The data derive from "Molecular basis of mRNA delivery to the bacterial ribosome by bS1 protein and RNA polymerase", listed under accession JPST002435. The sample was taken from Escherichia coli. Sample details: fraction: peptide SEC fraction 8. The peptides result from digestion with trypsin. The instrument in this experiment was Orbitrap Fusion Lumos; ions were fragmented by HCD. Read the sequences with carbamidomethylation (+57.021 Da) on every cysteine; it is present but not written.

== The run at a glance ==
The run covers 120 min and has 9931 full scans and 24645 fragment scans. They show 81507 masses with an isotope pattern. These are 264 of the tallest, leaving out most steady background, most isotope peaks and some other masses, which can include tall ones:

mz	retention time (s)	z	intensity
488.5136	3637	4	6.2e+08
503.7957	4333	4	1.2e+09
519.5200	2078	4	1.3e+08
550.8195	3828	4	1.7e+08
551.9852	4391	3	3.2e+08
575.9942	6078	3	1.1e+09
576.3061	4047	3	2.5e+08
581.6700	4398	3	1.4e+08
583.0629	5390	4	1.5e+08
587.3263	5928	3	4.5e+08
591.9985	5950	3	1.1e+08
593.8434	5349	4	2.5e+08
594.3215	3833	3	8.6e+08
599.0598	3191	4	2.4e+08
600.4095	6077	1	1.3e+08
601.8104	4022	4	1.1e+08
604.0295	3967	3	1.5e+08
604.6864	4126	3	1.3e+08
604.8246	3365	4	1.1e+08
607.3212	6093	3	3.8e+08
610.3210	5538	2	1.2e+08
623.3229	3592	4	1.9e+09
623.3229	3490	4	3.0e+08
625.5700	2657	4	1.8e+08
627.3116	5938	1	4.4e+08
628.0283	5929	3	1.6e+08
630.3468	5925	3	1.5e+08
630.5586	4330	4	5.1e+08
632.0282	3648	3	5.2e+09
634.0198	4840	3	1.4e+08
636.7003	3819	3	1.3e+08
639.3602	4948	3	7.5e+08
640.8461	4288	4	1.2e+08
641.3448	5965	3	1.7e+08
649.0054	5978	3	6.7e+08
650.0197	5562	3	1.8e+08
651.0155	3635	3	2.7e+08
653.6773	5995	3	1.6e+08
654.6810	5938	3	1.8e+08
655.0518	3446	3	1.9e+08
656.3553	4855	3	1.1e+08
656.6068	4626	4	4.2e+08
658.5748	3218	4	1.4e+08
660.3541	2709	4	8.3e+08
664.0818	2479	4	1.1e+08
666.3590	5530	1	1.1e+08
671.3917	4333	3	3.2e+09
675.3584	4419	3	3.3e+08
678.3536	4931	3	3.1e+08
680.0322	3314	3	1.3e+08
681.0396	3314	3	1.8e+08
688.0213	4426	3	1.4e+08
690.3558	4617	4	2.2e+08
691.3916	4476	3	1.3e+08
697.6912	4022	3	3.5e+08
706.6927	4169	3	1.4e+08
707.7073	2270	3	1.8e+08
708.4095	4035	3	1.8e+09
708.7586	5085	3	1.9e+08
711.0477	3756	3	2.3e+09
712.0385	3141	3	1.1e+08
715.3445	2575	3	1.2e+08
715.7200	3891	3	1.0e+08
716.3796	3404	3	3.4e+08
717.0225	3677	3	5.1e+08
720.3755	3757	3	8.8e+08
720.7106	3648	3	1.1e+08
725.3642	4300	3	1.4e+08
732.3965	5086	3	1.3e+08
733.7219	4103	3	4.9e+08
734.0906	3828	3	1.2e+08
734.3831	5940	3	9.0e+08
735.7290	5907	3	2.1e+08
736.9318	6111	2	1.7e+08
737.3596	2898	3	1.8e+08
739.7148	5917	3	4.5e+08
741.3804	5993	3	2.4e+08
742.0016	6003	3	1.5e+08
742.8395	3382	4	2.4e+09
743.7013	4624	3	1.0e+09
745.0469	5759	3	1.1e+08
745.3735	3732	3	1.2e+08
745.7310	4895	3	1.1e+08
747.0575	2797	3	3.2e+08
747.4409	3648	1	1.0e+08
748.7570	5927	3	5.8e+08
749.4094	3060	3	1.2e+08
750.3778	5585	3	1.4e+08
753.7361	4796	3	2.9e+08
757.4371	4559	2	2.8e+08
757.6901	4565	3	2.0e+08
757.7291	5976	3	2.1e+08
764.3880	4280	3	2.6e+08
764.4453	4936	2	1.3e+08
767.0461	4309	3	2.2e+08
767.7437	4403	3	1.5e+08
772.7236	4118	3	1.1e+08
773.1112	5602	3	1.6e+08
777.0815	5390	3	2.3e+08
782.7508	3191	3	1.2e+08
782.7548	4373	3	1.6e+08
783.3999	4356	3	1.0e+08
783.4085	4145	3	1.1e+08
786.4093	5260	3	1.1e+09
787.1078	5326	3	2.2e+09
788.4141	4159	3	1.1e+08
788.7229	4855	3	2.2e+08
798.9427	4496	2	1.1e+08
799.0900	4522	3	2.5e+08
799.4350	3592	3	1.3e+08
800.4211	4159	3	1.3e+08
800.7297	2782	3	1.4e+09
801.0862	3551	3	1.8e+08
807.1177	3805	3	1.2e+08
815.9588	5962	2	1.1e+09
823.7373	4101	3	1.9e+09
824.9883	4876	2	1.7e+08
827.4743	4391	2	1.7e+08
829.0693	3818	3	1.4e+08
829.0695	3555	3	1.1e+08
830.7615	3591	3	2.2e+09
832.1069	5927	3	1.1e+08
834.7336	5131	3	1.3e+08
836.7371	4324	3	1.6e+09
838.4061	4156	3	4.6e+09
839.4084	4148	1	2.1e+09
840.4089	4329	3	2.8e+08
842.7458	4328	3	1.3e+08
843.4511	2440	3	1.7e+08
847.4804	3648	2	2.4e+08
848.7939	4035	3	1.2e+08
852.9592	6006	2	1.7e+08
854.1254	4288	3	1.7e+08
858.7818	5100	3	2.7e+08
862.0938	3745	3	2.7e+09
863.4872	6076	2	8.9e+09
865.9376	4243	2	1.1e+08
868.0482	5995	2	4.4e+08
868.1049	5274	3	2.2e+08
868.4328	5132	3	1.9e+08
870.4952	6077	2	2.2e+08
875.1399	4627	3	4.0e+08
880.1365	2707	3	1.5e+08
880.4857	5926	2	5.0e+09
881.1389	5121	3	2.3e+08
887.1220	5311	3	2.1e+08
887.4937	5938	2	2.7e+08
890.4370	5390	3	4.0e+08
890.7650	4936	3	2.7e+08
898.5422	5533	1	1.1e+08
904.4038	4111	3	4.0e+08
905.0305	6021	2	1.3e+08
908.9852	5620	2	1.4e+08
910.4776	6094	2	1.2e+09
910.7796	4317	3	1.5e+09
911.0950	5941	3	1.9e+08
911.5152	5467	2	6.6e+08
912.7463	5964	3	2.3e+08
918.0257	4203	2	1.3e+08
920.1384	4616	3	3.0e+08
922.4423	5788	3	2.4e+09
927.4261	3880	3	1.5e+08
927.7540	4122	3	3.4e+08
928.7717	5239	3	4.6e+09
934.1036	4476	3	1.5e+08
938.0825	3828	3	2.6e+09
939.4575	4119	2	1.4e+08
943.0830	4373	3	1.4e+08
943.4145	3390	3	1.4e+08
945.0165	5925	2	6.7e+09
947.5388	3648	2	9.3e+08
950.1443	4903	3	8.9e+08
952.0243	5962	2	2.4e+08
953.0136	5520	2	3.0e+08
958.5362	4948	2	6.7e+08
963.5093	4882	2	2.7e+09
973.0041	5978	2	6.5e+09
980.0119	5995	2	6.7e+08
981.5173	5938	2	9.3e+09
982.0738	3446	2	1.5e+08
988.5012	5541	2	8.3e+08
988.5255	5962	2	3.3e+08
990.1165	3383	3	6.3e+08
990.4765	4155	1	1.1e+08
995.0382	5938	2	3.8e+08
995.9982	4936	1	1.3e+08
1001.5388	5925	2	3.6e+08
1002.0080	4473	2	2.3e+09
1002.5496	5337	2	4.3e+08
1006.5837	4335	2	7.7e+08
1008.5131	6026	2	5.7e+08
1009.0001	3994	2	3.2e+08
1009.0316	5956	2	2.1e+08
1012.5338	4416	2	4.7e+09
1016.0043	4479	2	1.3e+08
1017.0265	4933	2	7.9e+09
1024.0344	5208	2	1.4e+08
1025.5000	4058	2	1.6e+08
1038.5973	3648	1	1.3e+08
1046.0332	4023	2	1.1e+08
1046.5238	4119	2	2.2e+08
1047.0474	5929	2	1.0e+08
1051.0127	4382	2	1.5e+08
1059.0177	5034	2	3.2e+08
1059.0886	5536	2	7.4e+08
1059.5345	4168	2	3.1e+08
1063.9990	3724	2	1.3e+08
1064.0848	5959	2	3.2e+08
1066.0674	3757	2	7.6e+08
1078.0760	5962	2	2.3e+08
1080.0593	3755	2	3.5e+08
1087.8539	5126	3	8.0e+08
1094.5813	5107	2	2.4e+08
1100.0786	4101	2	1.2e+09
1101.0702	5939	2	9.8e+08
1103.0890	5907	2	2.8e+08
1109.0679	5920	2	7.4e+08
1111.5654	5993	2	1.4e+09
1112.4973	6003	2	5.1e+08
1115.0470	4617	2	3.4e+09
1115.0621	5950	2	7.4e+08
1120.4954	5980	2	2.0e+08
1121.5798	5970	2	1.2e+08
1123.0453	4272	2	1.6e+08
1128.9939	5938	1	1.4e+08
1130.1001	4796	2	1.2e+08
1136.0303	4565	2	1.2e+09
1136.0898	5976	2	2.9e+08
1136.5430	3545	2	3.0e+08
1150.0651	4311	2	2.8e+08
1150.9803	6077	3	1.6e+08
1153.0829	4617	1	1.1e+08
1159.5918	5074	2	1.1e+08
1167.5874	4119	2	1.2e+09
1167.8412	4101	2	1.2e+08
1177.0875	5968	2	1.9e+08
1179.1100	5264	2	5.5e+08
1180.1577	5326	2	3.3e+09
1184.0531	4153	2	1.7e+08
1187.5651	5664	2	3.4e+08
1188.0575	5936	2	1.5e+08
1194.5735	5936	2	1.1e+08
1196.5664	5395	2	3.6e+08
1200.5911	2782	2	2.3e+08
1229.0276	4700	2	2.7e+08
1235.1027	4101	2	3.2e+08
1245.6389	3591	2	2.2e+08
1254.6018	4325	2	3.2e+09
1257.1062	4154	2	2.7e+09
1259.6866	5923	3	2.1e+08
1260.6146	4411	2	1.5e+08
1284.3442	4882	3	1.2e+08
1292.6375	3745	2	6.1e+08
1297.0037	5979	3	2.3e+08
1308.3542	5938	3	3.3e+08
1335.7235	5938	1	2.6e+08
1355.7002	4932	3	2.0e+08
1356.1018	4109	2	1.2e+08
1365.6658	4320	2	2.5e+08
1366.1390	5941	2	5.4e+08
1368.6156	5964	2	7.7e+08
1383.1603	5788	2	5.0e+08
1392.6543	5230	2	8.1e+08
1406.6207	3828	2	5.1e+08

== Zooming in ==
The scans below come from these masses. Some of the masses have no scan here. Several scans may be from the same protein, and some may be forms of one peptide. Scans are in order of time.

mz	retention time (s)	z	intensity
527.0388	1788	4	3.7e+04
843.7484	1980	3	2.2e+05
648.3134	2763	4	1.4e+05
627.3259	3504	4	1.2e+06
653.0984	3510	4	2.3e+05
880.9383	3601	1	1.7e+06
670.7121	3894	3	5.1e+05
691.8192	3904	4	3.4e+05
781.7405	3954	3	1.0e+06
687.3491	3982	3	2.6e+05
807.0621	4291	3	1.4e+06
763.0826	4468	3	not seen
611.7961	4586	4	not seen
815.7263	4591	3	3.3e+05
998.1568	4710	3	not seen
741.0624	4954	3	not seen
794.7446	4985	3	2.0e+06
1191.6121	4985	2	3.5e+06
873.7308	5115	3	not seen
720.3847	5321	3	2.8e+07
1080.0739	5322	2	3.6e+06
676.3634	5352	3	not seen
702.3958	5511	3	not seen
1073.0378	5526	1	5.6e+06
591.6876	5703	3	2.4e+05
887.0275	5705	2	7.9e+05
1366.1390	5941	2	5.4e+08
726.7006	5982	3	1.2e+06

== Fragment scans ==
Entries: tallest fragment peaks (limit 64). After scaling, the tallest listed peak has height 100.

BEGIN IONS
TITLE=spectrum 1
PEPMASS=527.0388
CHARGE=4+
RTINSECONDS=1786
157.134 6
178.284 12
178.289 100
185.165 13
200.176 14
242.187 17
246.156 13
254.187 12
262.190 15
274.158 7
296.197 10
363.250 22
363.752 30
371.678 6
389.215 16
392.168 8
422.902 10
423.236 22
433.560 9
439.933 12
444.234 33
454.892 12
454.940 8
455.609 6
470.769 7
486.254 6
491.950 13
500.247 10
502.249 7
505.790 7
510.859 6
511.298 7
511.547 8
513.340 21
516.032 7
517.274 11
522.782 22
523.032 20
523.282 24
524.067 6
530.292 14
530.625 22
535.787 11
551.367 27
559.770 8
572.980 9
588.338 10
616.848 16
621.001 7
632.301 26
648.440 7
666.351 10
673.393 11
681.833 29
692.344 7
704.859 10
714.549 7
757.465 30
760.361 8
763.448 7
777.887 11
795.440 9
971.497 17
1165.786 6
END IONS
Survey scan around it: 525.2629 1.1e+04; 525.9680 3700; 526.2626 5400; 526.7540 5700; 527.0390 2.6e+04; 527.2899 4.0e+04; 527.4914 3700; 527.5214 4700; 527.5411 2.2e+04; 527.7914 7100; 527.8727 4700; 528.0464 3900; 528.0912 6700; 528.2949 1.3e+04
Putative peptide: ALRPLPDKFHGLQDQE[Methyl]AR
Assignment confidence: fairly confident, 90%
Alternatives: nothing close
Ions assigned:
- y2, 246.156
- y3, 389.215
- y4, 517.274
- y5, 632.301
- y6, 760.361
- y13++, 777.887
- b5, 551.367
- b7, 763.448
- b10++, 588.338
- b11++, 616.848
- b12++, 673.393
- b13+++, 491.950
- b14+++, 530.292
- b15+++, 572.980
- y4-NH3, 500.247
- y6-H2O++, 371.678
- b9-NH3++, 511.298
- a2, 157.134
- precursor-NH3++++, 522.782
- precursor-NH3++++ isotope, 523.032
- precursor-NH3++++ 2nd isotope, 523.282
- b14+++ isotope, 530.625

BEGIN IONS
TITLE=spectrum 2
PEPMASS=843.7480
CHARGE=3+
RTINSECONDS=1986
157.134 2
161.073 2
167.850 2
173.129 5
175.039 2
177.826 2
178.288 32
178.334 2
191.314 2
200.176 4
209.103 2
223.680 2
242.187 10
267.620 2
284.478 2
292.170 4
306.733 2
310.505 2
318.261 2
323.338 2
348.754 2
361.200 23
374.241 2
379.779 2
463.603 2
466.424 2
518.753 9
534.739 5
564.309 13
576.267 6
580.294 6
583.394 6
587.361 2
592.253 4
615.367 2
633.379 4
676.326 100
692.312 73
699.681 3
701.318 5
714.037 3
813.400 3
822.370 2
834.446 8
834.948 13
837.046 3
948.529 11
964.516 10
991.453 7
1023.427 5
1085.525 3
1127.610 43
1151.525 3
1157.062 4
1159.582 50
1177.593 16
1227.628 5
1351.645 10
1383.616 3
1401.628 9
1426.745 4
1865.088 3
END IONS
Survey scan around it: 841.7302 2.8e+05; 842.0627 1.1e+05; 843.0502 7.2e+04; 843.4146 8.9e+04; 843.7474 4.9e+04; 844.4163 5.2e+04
Putative peptide: no confident match

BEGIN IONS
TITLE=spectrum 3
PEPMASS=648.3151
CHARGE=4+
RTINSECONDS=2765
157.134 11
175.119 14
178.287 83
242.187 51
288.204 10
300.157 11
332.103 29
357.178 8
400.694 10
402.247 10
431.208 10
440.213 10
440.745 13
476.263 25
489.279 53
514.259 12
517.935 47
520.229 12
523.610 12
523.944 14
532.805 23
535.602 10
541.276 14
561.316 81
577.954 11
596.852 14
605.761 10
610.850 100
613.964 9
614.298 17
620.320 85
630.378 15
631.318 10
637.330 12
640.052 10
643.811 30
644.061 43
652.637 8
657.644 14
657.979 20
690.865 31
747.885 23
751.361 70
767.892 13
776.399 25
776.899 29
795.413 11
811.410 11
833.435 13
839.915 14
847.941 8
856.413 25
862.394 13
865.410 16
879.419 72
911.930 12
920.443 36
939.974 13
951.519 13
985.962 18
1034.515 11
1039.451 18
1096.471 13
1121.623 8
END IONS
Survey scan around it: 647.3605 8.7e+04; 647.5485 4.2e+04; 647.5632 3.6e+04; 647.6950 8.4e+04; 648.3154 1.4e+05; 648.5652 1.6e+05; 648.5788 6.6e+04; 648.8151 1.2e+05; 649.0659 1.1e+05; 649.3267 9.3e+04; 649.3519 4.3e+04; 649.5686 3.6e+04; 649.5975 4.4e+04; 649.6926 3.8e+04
Putative peptide: FHRPQTLALGVCNGCQMMSNLR
Assignment confidence: confident, 99%
Alternatives: nothing close
Ions assigned:
- y1, 175.119
- y2, 288.204
- y3, 402.247
- y4, 489.279
- y5, 620.320
- y6, 751.361
- y7, 879.419
- y7++, 440.213
- y8, 1039.451
- y8++, 520.229
- y9, 1096.471
- y10++, 605.761
- b7++, 440.745
- b8, 951.519
- b8++, 476.263
- b9++, 532.805
- b10, 1121.623
- b10++, 561.316
- b11++, 610.850
- b12++, 690.865
- b13++, 747.885
- b14++, 776.399
- b14+++, 517.935
- b15++, 856.413
- b16++, 920.443
- b16+++, 613.964
- b17++, 985.962
- b17+++, 657.644
- y7-NH3, 862.394
- y7-H2O++, 431.208
- b14-NH3++, 767.892
- b16-NH3++, 911.930
- precursor-H2O++++, 643.811
- precursor-NH3++++, 644.061
- internal-CNG, 332.103
- b16+++ isotope, 614.298
- b17+++ isotope, 657.979
- b14++ isotope, 776.899

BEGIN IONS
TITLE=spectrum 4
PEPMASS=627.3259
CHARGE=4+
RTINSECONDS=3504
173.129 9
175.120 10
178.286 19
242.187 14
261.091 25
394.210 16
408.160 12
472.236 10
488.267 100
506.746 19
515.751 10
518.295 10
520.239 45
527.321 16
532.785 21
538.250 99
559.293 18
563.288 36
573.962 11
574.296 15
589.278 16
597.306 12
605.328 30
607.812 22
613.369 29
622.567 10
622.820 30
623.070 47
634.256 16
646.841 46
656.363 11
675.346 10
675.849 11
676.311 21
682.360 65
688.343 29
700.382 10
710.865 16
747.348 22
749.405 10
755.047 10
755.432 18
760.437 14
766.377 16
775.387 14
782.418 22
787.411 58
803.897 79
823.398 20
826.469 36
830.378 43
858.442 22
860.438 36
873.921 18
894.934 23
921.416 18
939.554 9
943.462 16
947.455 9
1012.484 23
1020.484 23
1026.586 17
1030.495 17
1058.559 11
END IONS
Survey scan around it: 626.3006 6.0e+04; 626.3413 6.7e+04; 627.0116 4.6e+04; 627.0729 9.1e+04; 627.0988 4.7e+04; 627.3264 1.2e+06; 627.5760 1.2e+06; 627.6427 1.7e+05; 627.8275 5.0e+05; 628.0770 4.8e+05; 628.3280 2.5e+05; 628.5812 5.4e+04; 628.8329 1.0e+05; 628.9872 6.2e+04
Putative peptide: ERAPYAVIGEATEELHLSLHDR
Assignment confidence: fairly confident, 90%
Alternatives: nothing close
Ions assigned:
- y1, 175.120
- y11++, 675.346
- y12++, 710.865
- y13++, 775.387
- y14++, 803.897
- y15++, 860.438
- y15+++, 573.962
- b6, 688.343
- b7, 787.411
- b7++, 394.210
- y13-H2O++, 766.377
- precursor-H2O++++, 622.820
- precursor-NH3++++, 623.070
- internal-RAPY, 488.267
- y15+++ isotope, 574.296
- y11++ isotope, 675.849

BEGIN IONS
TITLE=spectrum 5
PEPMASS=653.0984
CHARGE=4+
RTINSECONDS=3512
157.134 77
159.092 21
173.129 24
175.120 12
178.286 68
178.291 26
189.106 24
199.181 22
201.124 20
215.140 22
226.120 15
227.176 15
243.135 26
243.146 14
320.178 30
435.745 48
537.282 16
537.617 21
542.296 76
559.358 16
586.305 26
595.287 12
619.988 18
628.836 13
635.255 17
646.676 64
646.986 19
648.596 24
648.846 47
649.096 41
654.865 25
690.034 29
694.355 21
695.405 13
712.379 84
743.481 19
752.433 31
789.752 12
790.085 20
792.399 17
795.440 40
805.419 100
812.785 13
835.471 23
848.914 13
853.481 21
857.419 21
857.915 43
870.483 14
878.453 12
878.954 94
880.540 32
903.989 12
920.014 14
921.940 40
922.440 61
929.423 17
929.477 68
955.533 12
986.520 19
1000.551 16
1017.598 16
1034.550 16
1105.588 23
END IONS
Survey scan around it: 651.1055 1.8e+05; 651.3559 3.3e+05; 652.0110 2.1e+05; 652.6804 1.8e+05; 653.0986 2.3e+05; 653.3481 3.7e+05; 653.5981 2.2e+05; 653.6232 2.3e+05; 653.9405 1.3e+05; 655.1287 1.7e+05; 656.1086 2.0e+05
Putative peptide: NKADIPLTFWDYQHHALVATIR
Assignment confidence: confident, 99%
Alternatives: nothing close
Ions assigned:
- y1, 175.120
- y5, 559.358
- y7, 743.481
- y8, 880.540
- y9, 1017.598
- y11++, 654.865
- y12++, 712.379
- y13++, 805.419
- y13+++, 537.282
- y14++, 878.954
- y14+++, 586.305
- y15++, 929.477
- y15+++, 619.988
- y17++, 1034.550
- y17+++, 690.034
- y20+++, 789.752
- b2, 243.146
- b5, 542.296
- b6++, 320.178
- b7, 752.433
- b8, 853.481
- b9, 1000.551
- b2-NH3, 226.120
- b8-H2O, 835.471
- precursor-H2O++++, 648.596
- precursor-NH3++++, 648.846
- internal-LT, 215.140
- W immonium, 159.092
- y13+++ isotope, 537.617
- precursor-NH3++++ isotope, 649.096
- y20+++ isotope, 790.085

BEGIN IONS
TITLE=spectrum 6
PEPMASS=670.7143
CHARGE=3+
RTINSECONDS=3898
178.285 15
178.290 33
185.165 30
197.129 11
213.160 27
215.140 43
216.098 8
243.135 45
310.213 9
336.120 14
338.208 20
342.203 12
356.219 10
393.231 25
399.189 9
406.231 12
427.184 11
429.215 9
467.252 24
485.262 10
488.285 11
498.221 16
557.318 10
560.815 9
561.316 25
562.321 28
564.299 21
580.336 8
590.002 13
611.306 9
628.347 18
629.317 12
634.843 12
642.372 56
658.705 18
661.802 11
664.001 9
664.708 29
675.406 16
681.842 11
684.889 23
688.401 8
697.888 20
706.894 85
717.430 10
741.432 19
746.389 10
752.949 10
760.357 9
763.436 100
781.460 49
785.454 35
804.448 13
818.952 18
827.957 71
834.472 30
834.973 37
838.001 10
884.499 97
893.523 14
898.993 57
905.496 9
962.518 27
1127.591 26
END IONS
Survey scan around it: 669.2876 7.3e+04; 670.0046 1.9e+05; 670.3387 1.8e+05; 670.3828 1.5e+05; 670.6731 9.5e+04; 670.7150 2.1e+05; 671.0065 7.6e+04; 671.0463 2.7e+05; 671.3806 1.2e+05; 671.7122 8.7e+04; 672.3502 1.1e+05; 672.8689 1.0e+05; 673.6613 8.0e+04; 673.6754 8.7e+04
Putative peptide: IVEWLLKPGNLSCAPAIK isolated at M+1
Assignment confidence: fairly confident, 90%
Alternatives: nothing close
Ions assigned:
- y7, 746.389
- y11, 1127.591
- y11++, 564.299
- y12++, 628.347
- y13++, 684.889
- y14++, 741.432
- y15++, 834.472
- y16++, 898.993
- b2, 213.160
- b3, 342.203
- a2, 185.165
- precursor-NH3+++, 664.708
- internal-EWL, 429.215
- y15++ isotope, 834.973

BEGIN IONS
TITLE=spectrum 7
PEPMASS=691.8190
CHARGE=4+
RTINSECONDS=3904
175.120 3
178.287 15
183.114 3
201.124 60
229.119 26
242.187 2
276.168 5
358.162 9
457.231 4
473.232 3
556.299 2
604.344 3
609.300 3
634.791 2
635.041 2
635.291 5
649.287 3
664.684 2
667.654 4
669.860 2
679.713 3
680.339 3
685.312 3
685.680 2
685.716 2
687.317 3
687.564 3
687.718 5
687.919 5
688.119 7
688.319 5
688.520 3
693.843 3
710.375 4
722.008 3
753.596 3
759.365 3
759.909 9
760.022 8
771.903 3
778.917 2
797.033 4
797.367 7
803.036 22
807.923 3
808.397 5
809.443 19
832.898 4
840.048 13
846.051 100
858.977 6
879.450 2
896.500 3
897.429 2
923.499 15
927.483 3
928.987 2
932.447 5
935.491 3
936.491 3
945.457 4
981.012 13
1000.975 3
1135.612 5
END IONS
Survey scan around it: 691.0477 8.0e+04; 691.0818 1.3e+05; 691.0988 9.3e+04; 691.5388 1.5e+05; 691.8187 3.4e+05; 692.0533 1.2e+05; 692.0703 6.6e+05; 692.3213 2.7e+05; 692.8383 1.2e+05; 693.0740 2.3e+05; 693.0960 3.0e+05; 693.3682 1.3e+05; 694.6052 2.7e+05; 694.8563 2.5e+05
Putative peptide: DIEENYHAQFMEQALHQAGFETR
Assignment confidence: confident, 99%
Alternatives: nothing close
Ions assigned:
- y1, 175.120
- y2, 276.168
- y5, 609.300
- y6, 680.339
- y7, 808.397
- y8, 945.457
- y8++, 473.232
- y12++, 693.843
- y13++, 759.365
- y14++, 832.898
- y16++, 932.447
- y17++, 1000.975
- y17+++, 667.654
- y18+++, 722.008
- y19+++, 760.022
- y20+++, 803.036
- y21+++, 846.051
- y21++++, 634.791
- b2, 229.119
- b3, 358.162
- a2, 201.124
- precursor-H2O++++, 687.317
- precursor-NH3++++, 687.564
- y21++++ isotope, 635.041
- y21++++ 2nd isotope, 635.291

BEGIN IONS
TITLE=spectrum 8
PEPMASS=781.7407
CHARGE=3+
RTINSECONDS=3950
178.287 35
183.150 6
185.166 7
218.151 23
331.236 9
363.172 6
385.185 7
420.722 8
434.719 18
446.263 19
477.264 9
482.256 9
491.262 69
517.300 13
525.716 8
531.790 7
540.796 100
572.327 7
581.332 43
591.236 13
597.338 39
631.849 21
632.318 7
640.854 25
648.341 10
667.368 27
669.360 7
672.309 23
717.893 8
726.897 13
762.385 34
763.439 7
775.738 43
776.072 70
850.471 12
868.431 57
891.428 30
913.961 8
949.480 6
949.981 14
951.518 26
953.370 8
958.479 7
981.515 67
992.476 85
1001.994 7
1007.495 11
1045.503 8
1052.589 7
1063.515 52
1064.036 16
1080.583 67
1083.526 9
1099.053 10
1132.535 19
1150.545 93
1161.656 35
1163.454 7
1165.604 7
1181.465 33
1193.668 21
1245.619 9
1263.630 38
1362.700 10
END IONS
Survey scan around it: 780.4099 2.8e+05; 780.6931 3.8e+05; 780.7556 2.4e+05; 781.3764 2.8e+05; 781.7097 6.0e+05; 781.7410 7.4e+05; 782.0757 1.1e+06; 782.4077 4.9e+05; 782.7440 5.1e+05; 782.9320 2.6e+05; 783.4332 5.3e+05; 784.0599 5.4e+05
Putative peptide: NRGDQTPVLVISATENMADIAK
Assignment confidence: confident, 99%
Alternatives: nothing close
Ions assigned:
- y2, 218.151
- y3, 331.236
- y4, 446.263
- y5, 517.300
- y6, 648.341
- y7, 762.385
- y8, 891.428
- y9, 992.476
- y10, 1063.515
- y11, 1150.545
- y12, 1263.630
- y12++, 632.318
- y13, 1362.700
- b6, 672.309
- b7++, 385.185
- b8, 868.431
- b8++, 434.719
- b9, 981.515
- b9++, 491.262
- b10, 1080.583
- b10++, 540.796
- b11, 1193.668
- b11++, 597.338
- b12++, 640.854
- b14++, 726.897
- b17++, 913.961
- b18++, 949.480
- b21++, 1099.053
- y10-H2O, 1045.503
- y11-H2O, 1132.535
- y12-H2O, 1245.619
- b9-H2O++, 482.256
- b10-H2O++, 531.790
- b12-H2O++, 631.849
- b13-H2O++, 667.368
- b14-H2O++, 717.893
- a10, 1052.589
- precursor-H2O+++, 775.738
- precursor-NH3+++, 776.072
- b18++ isotope, 949.981
Likely also present: EM[Oxidation]FREDEPMPLTSGEFAVLK (3+, m/z 781.38): y7 763.439, y8 850.471, y9 951.518, b7 953.370, y11 1161.656, b9 1181.465

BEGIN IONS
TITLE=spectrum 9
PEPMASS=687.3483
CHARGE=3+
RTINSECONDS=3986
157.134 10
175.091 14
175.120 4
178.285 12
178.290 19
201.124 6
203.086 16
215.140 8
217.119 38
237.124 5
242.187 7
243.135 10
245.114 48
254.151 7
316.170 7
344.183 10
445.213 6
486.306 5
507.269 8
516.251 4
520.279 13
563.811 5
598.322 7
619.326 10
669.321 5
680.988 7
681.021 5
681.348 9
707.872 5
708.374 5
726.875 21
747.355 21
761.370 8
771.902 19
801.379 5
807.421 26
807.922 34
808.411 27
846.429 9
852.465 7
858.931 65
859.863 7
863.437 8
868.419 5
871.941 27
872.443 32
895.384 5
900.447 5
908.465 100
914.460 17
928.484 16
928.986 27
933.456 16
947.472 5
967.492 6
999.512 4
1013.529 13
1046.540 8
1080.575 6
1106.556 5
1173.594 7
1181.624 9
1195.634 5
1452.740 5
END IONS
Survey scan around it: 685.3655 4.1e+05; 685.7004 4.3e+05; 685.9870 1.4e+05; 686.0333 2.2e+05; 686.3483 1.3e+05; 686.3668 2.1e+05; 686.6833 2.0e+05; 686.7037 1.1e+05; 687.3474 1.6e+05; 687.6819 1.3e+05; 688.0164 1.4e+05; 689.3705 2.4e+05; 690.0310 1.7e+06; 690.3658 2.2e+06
Putative peptide: TE[Methyl]VTYGDVTLDFGKPFEK
Assignment confidence: fairly confident, 90%
Alternatives: nothing close
Ions assigned:
- y4, 520.279
- y7, 852.465
- y8, 967.492
- y9, 1080.575
- y10, 1181.624
- y13, 1452.740
- y13++, 726.875
- y14++, 808.411
- y15++, 858.931
- y16++, 908.465
- b2, 245.114
- b3, 344.183
- a2, 217.119
- precursor-H2O+++, 681.348
- internal-VT, 201.124
- internal-TL, 215.140
- internal-E[Methyl]V, 243.135

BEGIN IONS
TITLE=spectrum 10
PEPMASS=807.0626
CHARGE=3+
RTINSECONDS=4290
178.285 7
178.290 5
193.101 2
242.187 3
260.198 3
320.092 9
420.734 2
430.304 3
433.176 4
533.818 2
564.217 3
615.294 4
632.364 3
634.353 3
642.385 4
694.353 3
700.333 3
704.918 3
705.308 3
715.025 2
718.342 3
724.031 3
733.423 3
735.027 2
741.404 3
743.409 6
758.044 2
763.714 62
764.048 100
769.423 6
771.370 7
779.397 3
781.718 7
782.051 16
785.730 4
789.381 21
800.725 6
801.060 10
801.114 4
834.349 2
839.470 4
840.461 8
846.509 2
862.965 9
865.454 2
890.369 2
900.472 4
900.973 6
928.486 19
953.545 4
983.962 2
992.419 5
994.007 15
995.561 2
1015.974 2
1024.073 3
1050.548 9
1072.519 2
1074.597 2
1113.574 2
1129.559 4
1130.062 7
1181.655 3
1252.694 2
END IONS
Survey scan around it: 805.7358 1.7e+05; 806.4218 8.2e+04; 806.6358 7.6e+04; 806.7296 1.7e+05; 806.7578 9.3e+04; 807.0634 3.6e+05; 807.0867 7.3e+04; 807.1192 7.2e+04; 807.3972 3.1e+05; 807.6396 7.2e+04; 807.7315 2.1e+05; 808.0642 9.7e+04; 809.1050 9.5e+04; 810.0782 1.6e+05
Putative peptide: DGM[Oxidation]LMMIDDNRIDLQPGEVIK
Assignment confidence: fairly confident, 90%
Alternatives: nothing close
Ions assigned:
- y2, 260.198
- y6, 642.385
- y15++, 862.965
- y16++, 928.486
- y17++, 994.007
- y18++, 1050.548
- b3, 320.092
- b4, 433.176
- b5, 564.217
- y2-H2O, 242.187
- precursor-CH4SO+++, 785.730
- precursor-H2O+++, 801.060

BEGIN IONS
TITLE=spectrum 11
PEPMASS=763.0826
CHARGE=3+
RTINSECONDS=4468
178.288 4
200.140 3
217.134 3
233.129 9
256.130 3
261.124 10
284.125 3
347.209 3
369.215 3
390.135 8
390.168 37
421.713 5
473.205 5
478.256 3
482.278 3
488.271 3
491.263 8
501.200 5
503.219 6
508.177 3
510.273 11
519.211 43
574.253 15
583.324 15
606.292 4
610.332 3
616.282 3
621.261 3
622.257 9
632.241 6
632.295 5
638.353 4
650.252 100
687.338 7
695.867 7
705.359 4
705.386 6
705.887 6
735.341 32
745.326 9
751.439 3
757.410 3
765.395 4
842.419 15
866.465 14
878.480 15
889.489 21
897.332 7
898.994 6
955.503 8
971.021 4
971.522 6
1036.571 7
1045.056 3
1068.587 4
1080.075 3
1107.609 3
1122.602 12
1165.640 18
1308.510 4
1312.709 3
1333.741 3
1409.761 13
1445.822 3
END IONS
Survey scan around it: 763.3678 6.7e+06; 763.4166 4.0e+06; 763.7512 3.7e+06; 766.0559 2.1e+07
Putative peptide: KAFYPGTLPFPLLHVDTGWK
Assignment confidence: confident, 99%
Alternatives: nothing close
Ions assigned:
- y4, 491.263
- y5, 606.292
- y6, 705.359
- y7, 842.419
- y7++, 421.713
- y8, 955.503
- y8++, 478.256
- y9, 1068.587
- y10, 1165.640
- y10++, 583.324
- y11, 1312.709
- y12, 1409.761
- y12++, 705.386
- y16++, 889.489
- y17++, 971.021
- y19++, 1080.075
- b2, 200.140
- b3, 347.209
- b4, 510.273
- b7, 765.395
- b8, 878.480
- b9++, 488.271
- b10, 1122.602
- b11++, 610.332
- b13, 1445.822
- b16++, 898.994
- a4, 482.278
- precursor-NH3+++, 757.410
- internal-PGT, 256.130
- internal-PGTL, 369.215
- y12++ isotope, 705.887
- y17++ isotope, 971.522

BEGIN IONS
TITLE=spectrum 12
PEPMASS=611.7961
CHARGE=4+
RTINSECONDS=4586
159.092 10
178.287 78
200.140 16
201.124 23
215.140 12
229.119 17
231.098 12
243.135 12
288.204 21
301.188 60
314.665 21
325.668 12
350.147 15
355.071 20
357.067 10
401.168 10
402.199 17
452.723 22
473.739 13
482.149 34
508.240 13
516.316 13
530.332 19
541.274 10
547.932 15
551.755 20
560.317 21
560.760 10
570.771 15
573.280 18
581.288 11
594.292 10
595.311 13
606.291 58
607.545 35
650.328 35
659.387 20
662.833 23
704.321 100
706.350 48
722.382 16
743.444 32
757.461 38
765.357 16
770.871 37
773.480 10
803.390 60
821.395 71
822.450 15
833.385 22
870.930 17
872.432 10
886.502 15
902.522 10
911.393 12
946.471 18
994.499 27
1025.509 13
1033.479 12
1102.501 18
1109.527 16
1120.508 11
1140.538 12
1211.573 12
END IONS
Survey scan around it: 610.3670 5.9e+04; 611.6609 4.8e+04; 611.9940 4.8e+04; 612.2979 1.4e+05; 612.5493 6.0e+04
Putative peptide: RTEWMVTESLADFLDPHDPGK
Assignment confidence: confident, 99%
Alternatives: nothing close
Ions assigned:
- y3, 301.188
- y6, 650.328
- y6++, 325.668
- y7, 765.357
- y9, 1025.509
- y10, 1140.538
- y10++, 570.771
- y11, 1211.573
- y11++, 606.291
- y12++, 662.833
- y13++, 706.350
- y14++, 770.871
- y15++, 821.395
- y15+++, 547.932
- y16++, 870.930
- b4, 573.280
- b5, 704.321
- b6, 803.390
- b6++, 402.199
- b7++, 452.723
- b8, 1033.479
- b9, 1120.508
- b9++, 560.760
- b8-H2O++, 508.240
- b9-H2O, 1102.501
- b9-H2O++, 551.755
- precursor-NH3++++, 607.545
- internal-VT, 201.124
- internal-LD, 229.119
- internal-TE, 231.098
- internal-DPH, 350.147
- W immonium, 159.092

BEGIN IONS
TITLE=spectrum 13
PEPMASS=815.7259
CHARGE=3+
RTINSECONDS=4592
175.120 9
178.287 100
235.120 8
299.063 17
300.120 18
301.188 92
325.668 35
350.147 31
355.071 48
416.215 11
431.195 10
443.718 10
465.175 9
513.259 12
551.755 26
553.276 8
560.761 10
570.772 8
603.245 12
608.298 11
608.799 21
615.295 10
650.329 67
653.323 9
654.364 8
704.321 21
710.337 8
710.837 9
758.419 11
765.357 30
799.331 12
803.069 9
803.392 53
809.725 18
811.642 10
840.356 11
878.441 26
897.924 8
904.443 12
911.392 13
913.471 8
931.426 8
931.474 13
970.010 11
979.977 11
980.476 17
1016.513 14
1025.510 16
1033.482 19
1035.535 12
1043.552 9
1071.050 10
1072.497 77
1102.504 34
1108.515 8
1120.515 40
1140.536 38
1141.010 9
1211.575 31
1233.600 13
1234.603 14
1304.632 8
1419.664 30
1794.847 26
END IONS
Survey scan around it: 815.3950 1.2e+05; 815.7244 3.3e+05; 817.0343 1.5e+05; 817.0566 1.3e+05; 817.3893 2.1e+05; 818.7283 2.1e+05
Putative peptide: RTEWMVTESLADFLDPHDPGK isolated at M+1
Assignment confidence: confident, 99%
Alternatives: nothing close
Ions assigned:
- y3, 301.188
- y4, 416.215
- y5, 553.276
- y6, 650.329
- y6++, 325.668
- y7, 765.357
- y8, 878.441
- y9, 1025.510
- y9++, 513.259
- y10, 1140.536
- y10++, 570.772
- y11, 1211.575
- b5, 704.321
- b6, 803.392
- b7, 904.443
- b8, 1033.482
- b9, 1120.515
- b9++, 560.761
- b10, 1233.600
- b11, 1304.632
- b12, 1419.664
- b12++, 710.337
- b15, 1794.847
- b15++, 897.924
- b18++, 1072.497
- b7-H2O++, 443.718
- b9-H2O, 1102.504
- b9-H2O++, 551.755
- b10-H2O++, 608.298
- b20-NH3++, 1141.010
- precursor-NH3+++, 809.725
- internal-PH, 235.120
- internal-DPH, 350.147
- internal-DPHD, 465.175
- b10-H2O++ isotope, 608.799
- b12++ isotope, 710.837
- b10 isotope, 1234.603

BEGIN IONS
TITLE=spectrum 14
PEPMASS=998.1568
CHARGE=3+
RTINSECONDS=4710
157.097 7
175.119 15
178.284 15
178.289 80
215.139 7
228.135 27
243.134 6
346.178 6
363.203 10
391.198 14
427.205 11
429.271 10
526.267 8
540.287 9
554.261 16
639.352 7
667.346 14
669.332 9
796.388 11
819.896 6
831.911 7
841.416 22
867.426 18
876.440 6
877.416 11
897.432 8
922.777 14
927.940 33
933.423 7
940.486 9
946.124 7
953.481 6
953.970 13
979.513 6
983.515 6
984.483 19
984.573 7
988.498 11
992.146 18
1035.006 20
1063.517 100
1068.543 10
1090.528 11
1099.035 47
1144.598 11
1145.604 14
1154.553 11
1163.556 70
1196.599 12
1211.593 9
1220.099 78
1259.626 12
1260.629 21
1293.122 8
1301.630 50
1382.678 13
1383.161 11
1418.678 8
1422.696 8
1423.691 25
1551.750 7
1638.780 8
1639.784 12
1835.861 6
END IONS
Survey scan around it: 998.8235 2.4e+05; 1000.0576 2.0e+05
Putative peptide: GVAYYIEAGTLTNEQWQQVTAELHDR
Assignment confidence: confident, 99%
Alternatives: nothing close
Ions assigned:
- y1, 175.119
- y3, 427.205
- y4, 540.287
- y5, 669.332
- y7, 841.416
- y8, 940.486
- y9, 1068.543
- y10, 1196.599
- y11, 1382.678
- y13, 1639.784
- y14++, 877.416
- y15++, 927.940
- y16++, 984.483
- y17++, 1035.006
- y18++, 1063.517
- y19++, 1099.035
- y20++, 1163.556
- y21++, 1220.099
- y22++, 1301.630
- y23++, 1383.161
- y24++, 1418.678
- y24+++, 946.124
- b2, 157.097
- b3, 228.135
- b4, 391.198
- b5, 554.261
- b6, 667.346
- b7, 796.388
- b8, 867.426
- y9-NH3++, 526.267
- y19-NH3++, 1090.528
- y20-H2O++, 1154.553
- y21-NH3++, 1211.593
- y22-NH3++, 1293.122
- a4, 363.203
- a6, 639.352
- precursor-H2O+++, 992.146
- internal-TL, 215.139
- internal-IE, 243.134

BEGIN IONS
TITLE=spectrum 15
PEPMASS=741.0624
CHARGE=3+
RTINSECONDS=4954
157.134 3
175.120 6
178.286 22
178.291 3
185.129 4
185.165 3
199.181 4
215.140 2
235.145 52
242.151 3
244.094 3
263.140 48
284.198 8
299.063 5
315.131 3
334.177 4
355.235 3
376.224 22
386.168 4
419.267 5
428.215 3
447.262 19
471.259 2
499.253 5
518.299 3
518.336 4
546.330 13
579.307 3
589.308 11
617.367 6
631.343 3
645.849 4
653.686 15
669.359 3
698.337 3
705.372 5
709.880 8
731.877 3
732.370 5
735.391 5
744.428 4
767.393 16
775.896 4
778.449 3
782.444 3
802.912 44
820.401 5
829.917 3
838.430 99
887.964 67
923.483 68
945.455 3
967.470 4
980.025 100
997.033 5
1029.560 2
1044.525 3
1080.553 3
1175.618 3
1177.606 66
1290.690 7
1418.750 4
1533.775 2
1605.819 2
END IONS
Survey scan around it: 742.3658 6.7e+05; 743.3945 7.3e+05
Putative peptide: YVLAVAADQLPLFDELCKR
Assignment confidence: confident, 99%
Alternatives: nothing close
Ions assigned:
- y1, 175.120
- y5, 705.372
- y6, 820.401
- y7, 967.470
- y8, 1080.553
- y9, 1177.606
- y9++, 589.308
- y10, 1290.690
- y10++, 645.849
- y11, 1418.750
- y11++, 709.880
- y12, 1533.775
- y12++, 767.393
- y13++, 802.912
- y14++, 838.430
- y15++, 887.964
- y16++, 923.483
- y17++, 980.025
- y17+++, 653.686
- y18++, 1029.560
- b2, 263.140
- b3, 376.224
- b4, 447.262
- b5, 546.330
- b6, 617.367
- y14-NH3++, 829.917
- a2, 235.145
- a4, 419.267
- a5, 518.336
- precursor-NH3+++, 735.391
- internal-LA-CO, 157.134
- internal-LA, 185.129
- internal-QL, 242.151
- internal-DQ, 244.094
- internal-VLA, 284.198
- internal-ADQ, 315.131
- internal-LAVA, 355.235
- internal-AADQ, 386.168
- internal-ADQL, 428.215

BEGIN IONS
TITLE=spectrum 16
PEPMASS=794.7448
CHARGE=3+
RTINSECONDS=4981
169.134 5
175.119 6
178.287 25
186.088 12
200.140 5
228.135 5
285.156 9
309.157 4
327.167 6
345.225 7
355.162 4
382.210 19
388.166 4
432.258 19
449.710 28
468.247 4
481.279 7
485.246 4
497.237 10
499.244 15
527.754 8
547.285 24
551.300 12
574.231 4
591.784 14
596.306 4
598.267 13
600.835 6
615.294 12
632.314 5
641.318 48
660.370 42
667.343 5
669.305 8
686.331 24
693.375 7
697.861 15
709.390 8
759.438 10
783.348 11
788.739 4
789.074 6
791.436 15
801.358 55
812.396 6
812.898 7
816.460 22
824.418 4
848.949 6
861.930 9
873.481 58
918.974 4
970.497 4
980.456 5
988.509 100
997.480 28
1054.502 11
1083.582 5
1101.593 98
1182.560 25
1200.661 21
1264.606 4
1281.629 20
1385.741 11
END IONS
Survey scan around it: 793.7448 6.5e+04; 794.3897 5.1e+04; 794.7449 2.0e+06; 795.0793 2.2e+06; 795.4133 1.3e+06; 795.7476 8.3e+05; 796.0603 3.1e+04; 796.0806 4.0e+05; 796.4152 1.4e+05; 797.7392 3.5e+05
Putative peptide: QVCNLADPVGQVIDGGVLDSGLR
Assignment confidence: confident, 99%
Alternatives: nothing close
Ions assigned:
- y1, 175.119
- y3, 345.225
- y4, 432.258
- y5, 547.285
- y6, 660.370
- y7, 759.438
- y8, 816.460
- y9, 873.481
- y10, 988.509
- y11, 1101.593
- y11++, 551.300
- y12, 1200.661
- y12++, 600.835
- y14, 1385.741
- y14++, 693.375
- y16++, 791.436
- y17++, 848.949
- b2, 228.135
- b3, 388.166
- b5, 615.294
- b6, 686.331
- b7, 801.358
- b9, 997.480
- b10, 1054.502
- b11, 1182.560
- b12, 1281.629
- y10-H2O, 970.497
- y11-H2O, 1083.582
- b5-NH3, 598.267
- b6-NH3, 669.305
- b7-H2O, 783.348
- b9-NH3, 980.456
- b12-NH3, 1264.606
- a2, 200.140
- precursor-H2O+++, 788.739
- precursor-NH3+++, 789.074
- internal-GQ, 186.088
- internal-VGQ, 285.156
- internal-PVGQ, 382.210
- internal-PVGQV, 481.279

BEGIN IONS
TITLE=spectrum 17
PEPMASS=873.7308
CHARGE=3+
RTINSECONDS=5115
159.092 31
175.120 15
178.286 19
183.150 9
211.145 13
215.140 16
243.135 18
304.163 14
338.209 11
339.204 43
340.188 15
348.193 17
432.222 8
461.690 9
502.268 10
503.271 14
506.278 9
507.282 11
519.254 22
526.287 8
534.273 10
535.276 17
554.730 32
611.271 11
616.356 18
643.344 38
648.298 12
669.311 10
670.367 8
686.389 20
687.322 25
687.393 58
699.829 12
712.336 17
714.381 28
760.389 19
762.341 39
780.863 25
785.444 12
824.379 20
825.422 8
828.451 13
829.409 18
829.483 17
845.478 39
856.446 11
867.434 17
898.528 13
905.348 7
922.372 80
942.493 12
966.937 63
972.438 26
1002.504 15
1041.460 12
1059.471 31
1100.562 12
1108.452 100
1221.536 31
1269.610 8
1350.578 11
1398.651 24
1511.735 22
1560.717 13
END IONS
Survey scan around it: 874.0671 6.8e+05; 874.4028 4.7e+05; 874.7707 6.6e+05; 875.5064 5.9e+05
Putative peptide: EILSDEPGMSPLEIWCNESQER
Assignment confidence: confident, 99%
Alternatives: nothing close
Ions assigned:
- y1, 175.120
- y2, 304.163
- y3, 432.222
- y4, 519.254
- y5, 648.298
- y6, 762.341
- y7, 922.372
- y7++, 461.690
- y8, 1108.452
- y8++, 554.730
- y9, 1221.536
- y9++, 611.271
- y10, 1350.578
- y12, 1560.717
- y12++, 780.863
- y13++, 824.379
- y16++, 966.937
- b2, 243.135
- b6, 687.322
- b9, 972.438
- b10, 1059.471
- b12, 1269.610
- b13, 1398.651
- b14, 1511.735
- y7-NH3, 905.348
- b3-H2O, 338.209
- b6-H2O, 669.311
- b10-H2O, 1041.460
- a2, 215.140
- internal-PL-CO, 183.150
- internal-PL, 211.145
- internal-PLE, 340.188
- W immonium, 159.092

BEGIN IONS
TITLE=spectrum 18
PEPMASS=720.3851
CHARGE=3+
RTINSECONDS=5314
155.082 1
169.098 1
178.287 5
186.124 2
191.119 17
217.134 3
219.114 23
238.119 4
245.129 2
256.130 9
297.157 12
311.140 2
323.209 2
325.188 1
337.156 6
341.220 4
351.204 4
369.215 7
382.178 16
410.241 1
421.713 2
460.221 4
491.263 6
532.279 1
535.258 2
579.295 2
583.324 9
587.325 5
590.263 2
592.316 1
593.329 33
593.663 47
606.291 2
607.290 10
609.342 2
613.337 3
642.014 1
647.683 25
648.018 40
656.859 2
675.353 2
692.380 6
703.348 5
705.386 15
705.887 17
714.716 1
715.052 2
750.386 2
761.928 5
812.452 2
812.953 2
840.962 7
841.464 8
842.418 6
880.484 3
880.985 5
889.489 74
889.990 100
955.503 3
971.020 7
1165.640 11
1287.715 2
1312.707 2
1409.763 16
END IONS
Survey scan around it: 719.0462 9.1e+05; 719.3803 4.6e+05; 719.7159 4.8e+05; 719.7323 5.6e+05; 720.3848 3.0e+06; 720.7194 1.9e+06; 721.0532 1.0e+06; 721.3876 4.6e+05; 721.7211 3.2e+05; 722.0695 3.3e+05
Against scan 11, this peptide measures about 128.09 Da lighter. Recurring here: that scan's y8, y10, y10++, y11, y12, y12++, y16++ and y17++. Shifted by that mass: that scan's b3 to 219.114 (b2 here), b4 to 382.178 (b3 here), b8 to 750.386 (b7 here).
Putative peptide: AFYPGTLPFPLLHVDTGWK
Assignment confidence: confident, 99%
Alternatives: nothing close
Ions assigned:
- y4, 491.263
- y5, 606.291
- y7, 842.418
- y7++, 421.713
- y8, 955.503
- y10, 1165.640
- y10++, 583.324
- y11, 1312.707
- y11++, 656.859
- y12, 1409.763
- y12++, 705.386
- y13++, 761.928
- y14++, 812.452
- y15++, 840.962
- y16++, 889.489
- y16+++, 593.329
- y17++, 971.020
- y17+++, 647.683
- b2, 219.114
- b3, 382.178
- b7, 750.386
- y16-H2O++, 880.484
- a2, 191.119
- precursor-NH3+++, 714.716
- internal-PGT-H2O, 238.119
- internal-PGT, 256.130
- internal-PGTL, 369.215
- internal-PGTLPF, 613.337
- y16+++ isotope, 593.663
- y17+++ isotope, 648.018
- y12++ isotope, 705.887
- precursor-NH3+++ isotope, 715.052
- y14++ isotope, 812.953
- y15++ isotope, 841.464
- y16-H2O++ isotope, 880.985
- y16++ isotope, 889.990

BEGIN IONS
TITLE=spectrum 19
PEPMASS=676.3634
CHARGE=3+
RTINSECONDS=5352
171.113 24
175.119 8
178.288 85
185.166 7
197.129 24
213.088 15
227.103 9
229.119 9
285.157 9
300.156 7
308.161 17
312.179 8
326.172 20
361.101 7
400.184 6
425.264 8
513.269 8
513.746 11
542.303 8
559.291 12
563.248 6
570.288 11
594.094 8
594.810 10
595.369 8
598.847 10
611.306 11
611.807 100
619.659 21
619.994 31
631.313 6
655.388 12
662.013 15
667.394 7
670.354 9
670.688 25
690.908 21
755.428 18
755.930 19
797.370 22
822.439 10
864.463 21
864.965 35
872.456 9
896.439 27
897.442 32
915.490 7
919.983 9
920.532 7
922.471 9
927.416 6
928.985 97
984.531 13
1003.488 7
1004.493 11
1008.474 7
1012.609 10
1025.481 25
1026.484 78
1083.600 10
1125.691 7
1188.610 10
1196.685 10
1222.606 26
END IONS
Putative peptide: GIEW[Dioxidation]EALLVEM[Oxidation]LGLLHR
Assignment confidence: fairly confident, 90%
Alternatives: nothing close
Ions assigned:
- y1, 175.119
- y2, 312.179
- y3, 425.264
- y5, 595.369
- y8, 984.531
- y9, 1083.600
- y9++, 542.303
- y10, 1196.685
- y10++, 598.847
- y11++, 655.388
- y12++, 690.908
- y13++, 755.428
- y14++, 864.463
- y15++, 928.985
- y15+++, 619.659
- b2, 171.113
- b3, 300.156
- y8-CH4SO, 920.532
- y15-H2O++, 919.983
- precursor-H2O+++, 670.354
- precursor-NH3+++, 670.688
- y15+++ isotope, 619.994
- y13++ isotope, 755.930
- y14++ isotope, 864.965

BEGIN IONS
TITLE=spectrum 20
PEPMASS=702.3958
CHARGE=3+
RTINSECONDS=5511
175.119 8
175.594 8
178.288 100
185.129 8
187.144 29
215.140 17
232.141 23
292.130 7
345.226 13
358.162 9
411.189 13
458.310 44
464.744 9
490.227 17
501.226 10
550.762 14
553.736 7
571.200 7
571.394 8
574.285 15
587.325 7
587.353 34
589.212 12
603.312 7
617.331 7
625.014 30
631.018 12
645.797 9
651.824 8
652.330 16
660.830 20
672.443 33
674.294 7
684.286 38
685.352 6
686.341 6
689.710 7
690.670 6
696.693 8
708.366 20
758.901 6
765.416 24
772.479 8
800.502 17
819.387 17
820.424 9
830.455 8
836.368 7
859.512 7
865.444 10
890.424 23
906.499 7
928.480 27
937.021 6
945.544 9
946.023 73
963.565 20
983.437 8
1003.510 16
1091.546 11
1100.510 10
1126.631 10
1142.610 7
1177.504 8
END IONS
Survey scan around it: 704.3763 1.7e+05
Putative peptide: TIPPTDIQLYYQTLLIGR
Assignment confidence: confident, 99%
Alternatives: nothing close
Ions assigned:
- y1, 175.119
- y2, 232.141
- y3, 345.226
- y4, 458.310
- y5, 571.394
- y6, 672.443
- y7, 800.502
- y8, 963.565
- y9, 1126.631
- y16++, 946.023
- y16+++, 631.018
- b2, 215.140
- b10, 1142.610
- y16-H2O++, 937.021
- a2, 187.144
- internal-PPTD, 411.189
- internal-PPTDIQ, 652.330

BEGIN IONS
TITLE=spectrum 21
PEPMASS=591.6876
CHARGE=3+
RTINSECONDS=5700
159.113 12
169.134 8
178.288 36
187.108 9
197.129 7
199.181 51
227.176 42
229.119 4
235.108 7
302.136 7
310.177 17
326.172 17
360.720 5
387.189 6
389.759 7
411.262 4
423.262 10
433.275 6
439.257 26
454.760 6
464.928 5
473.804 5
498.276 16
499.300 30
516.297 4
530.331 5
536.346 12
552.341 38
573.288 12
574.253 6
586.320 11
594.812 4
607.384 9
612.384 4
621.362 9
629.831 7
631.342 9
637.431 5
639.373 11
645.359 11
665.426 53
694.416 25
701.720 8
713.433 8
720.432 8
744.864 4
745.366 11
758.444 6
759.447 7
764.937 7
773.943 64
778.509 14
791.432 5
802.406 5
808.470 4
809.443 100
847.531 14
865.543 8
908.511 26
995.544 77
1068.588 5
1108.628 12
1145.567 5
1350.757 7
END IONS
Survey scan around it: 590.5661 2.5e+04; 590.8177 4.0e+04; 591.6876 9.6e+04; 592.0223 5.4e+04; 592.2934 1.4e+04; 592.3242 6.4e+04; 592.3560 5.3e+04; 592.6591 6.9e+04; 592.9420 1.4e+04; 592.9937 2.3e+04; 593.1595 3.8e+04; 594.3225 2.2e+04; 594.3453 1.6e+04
Putative peptide: ILPVELISVDSALIYK
Assignment confidence: confident, 99%
Alternatives: nothing close
Ions assigned:
- y2, 310.177
- y3, 423.262
- y4, 536.346
- y5, 607.384
- y6, 694.416
- y7, 809.443
- y8, 908.511
- y8++, 454.760
- y9, 995.544
- y9++, 498.276
- y10, 1108.628
- y12, 1350.757
- y14++, 773.943
- y14+++, 516.297
- b2, 227.176
- b5, 552.341
- b6, 665.426
- b7, 778.509
- b8, 865.543
- y7-H2O, 791.432
- y14-H2O++, 764.937
- b8-H2O, 847.531
- a2, 199.181
- a6, 637.431
- internal-SV-CO, 159.113
- internal-PV-CO, 169.134
- internal-SV, 187.108
- internal-PV, 197.129
- internal-VE, 229.119
- internal-SVD, 302.136
- internal-PVE, 326.172
- internal-DSAL, 387.189
- internal-LPVE, 439.257
- internal-PVELIS, 639.373

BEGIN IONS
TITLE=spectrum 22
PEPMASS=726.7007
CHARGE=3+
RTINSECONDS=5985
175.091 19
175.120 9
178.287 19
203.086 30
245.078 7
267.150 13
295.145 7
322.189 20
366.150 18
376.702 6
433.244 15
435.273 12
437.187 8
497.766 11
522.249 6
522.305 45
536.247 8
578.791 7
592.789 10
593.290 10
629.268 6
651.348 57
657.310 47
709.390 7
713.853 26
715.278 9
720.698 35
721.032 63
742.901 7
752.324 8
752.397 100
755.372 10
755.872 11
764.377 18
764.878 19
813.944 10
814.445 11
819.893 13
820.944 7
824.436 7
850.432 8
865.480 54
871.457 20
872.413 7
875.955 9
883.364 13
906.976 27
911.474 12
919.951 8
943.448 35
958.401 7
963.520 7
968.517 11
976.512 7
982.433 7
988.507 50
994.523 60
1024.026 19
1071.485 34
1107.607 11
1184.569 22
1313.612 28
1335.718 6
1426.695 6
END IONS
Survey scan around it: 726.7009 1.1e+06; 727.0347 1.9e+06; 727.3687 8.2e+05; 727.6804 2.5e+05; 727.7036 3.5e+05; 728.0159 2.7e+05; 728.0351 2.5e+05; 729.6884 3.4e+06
Putative peptide: MAYADYKDLIELTESLFR
Assignment confidence: confident, 99%
Alternatives: nothing close
Ions assigned:
- y1, 175.120
- y2, 322.189
- y3, 435.273
- y4, 522.305
- y5, 651.348
- y6, 752.397
- y6++, 376.702
- y7, 865.480
- y7++, 433.244
- y8, 994.523
- y8++, 497.766
- y9, 1107.607
- y11, 1335.718
- y13++, 813.944
- y14++, 871.457
- y15++, 906.976
- y16++, 988.507
- y17++, 1024.026
- b2, 203.086
- b3, 366.150
- b4, 437.187
- b6, 715.278
- b8, 958.401
- b9, 1071.485
- b9++, 536.247
- b10, 1184.569
- b10++, 592.789
- b11, 1313.612
- b11++, 657.310
- b12, 1426.695
- b12++, 713.853
- b13++, 764.377
- b15++, 872.413
- y8-H2O, 976.512
- b13-H2O++, 755.372
- b14-H2O++, 819.893
- b16-H2O++, 919.951
- a2, 175.091
- precursor-H2O+++, 720.698
- precursor-NH3+++, 721.032
- b10++ isotope, 593.290
- b13-H2O++ isotope, 755.872
- b13++ isotope, 764.878
- y13++ isotope, 814.445

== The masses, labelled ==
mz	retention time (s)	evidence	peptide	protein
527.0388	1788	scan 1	ALRPLPDKFHGLQDQE[Methyl]AR	lysS
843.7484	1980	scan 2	unknown	-
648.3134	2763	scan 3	FHRPQTLALGVCNGCQMMSNLR	purL
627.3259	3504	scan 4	ERAPYAVIGEATEELHLSLHDR	purL
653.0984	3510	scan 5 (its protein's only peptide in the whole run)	NKADIPLTFWDYQHHALVATIR	ubiI (rests on one peptide)
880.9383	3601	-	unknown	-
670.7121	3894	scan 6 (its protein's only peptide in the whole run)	IVEWLLKPGNLSCAPAIK isolated at M+1	rpiR (rests on one peptide)
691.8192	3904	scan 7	DIEENYHAQFMEQALHQAGFETR	gss
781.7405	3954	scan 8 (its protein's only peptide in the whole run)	NRGDQTPVLVISATENMADIAK	rssB (rests on one peptide)
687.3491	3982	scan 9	TE[Methyl]VTYGDVTLDFGKPFEK	lysS
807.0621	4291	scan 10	DGM[Oxidation]LMMIDDNRIDLQPGEVIK	cysD
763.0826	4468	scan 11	KAFYPGTLPFPLLHVDTGWK	cysD
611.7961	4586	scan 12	RTEWMVTESLADFLDPHDPGK	cmoB
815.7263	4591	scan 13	RTEWMVTESLADFLDPHDPGK isolated at M+1	cmoB
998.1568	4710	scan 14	GVAYYIEAGTLTNEQWQQVTAELHDR	purL
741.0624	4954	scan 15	YVLAVAADQLPLFDELCKR	purL
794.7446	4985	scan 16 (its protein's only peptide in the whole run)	QVCNLADPVGQVIDGGVLDSGLR	proA (rests on one peptide)
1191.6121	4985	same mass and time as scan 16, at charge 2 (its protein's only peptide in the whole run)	QVCNLADPVGQVIDGGVLDSGLR	proA (rests on one peptide)
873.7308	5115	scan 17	EILSDEPGMSPLEIWCNESQER	purL
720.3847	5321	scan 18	AFYPGTLPFPLLHVDTGWK	cysD
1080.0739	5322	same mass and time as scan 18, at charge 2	AFYPGTLPFPLLHVDTGWK	cysD
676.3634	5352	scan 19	GIEW[Dioxidation]EALLVEM[Oxidation]LGLLHR	dnaX
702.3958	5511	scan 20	TIPPTDIQLYYQTLLIGR	dnaX
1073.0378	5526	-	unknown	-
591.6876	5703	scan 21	ILPVELISVDSALIYK	miaA
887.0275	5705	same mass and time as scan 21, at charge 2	ILPVELISVDSALIYK	miaA
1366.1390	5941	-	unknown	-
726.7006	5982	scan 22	MAYADYKDLIELTESLFR	lysS

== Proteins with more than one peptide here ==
- Scans 1, 9 and 22: 3 peptides of Lysine--tRNA ligase (lysS, Q8XD57). These scans cover residues 149-166, 282-299 and 309-326 of its 505 residues.
- Scans 3, 4, 14, 15 and 17: 5 peptides of Phosphoribosylformylglycinamidine synthase (purL, P15254). These scans cover residues 109-134, 529-591 and 1124-1145 of its 1295 residues.
- Scans 10, 11 and 18: 3 peptides of Sulfate adenylyltransferase subunit 2 (cysD, Q8X7X4). These scans cover residues 49-68 and 220-240 of its 302 residues.
- Scans 19 and 20: 2 peptides of DNA polymerase III subunit tau (dnaX, P06710). These scans cover residues 275-291 and 319-336 of its 643 residues.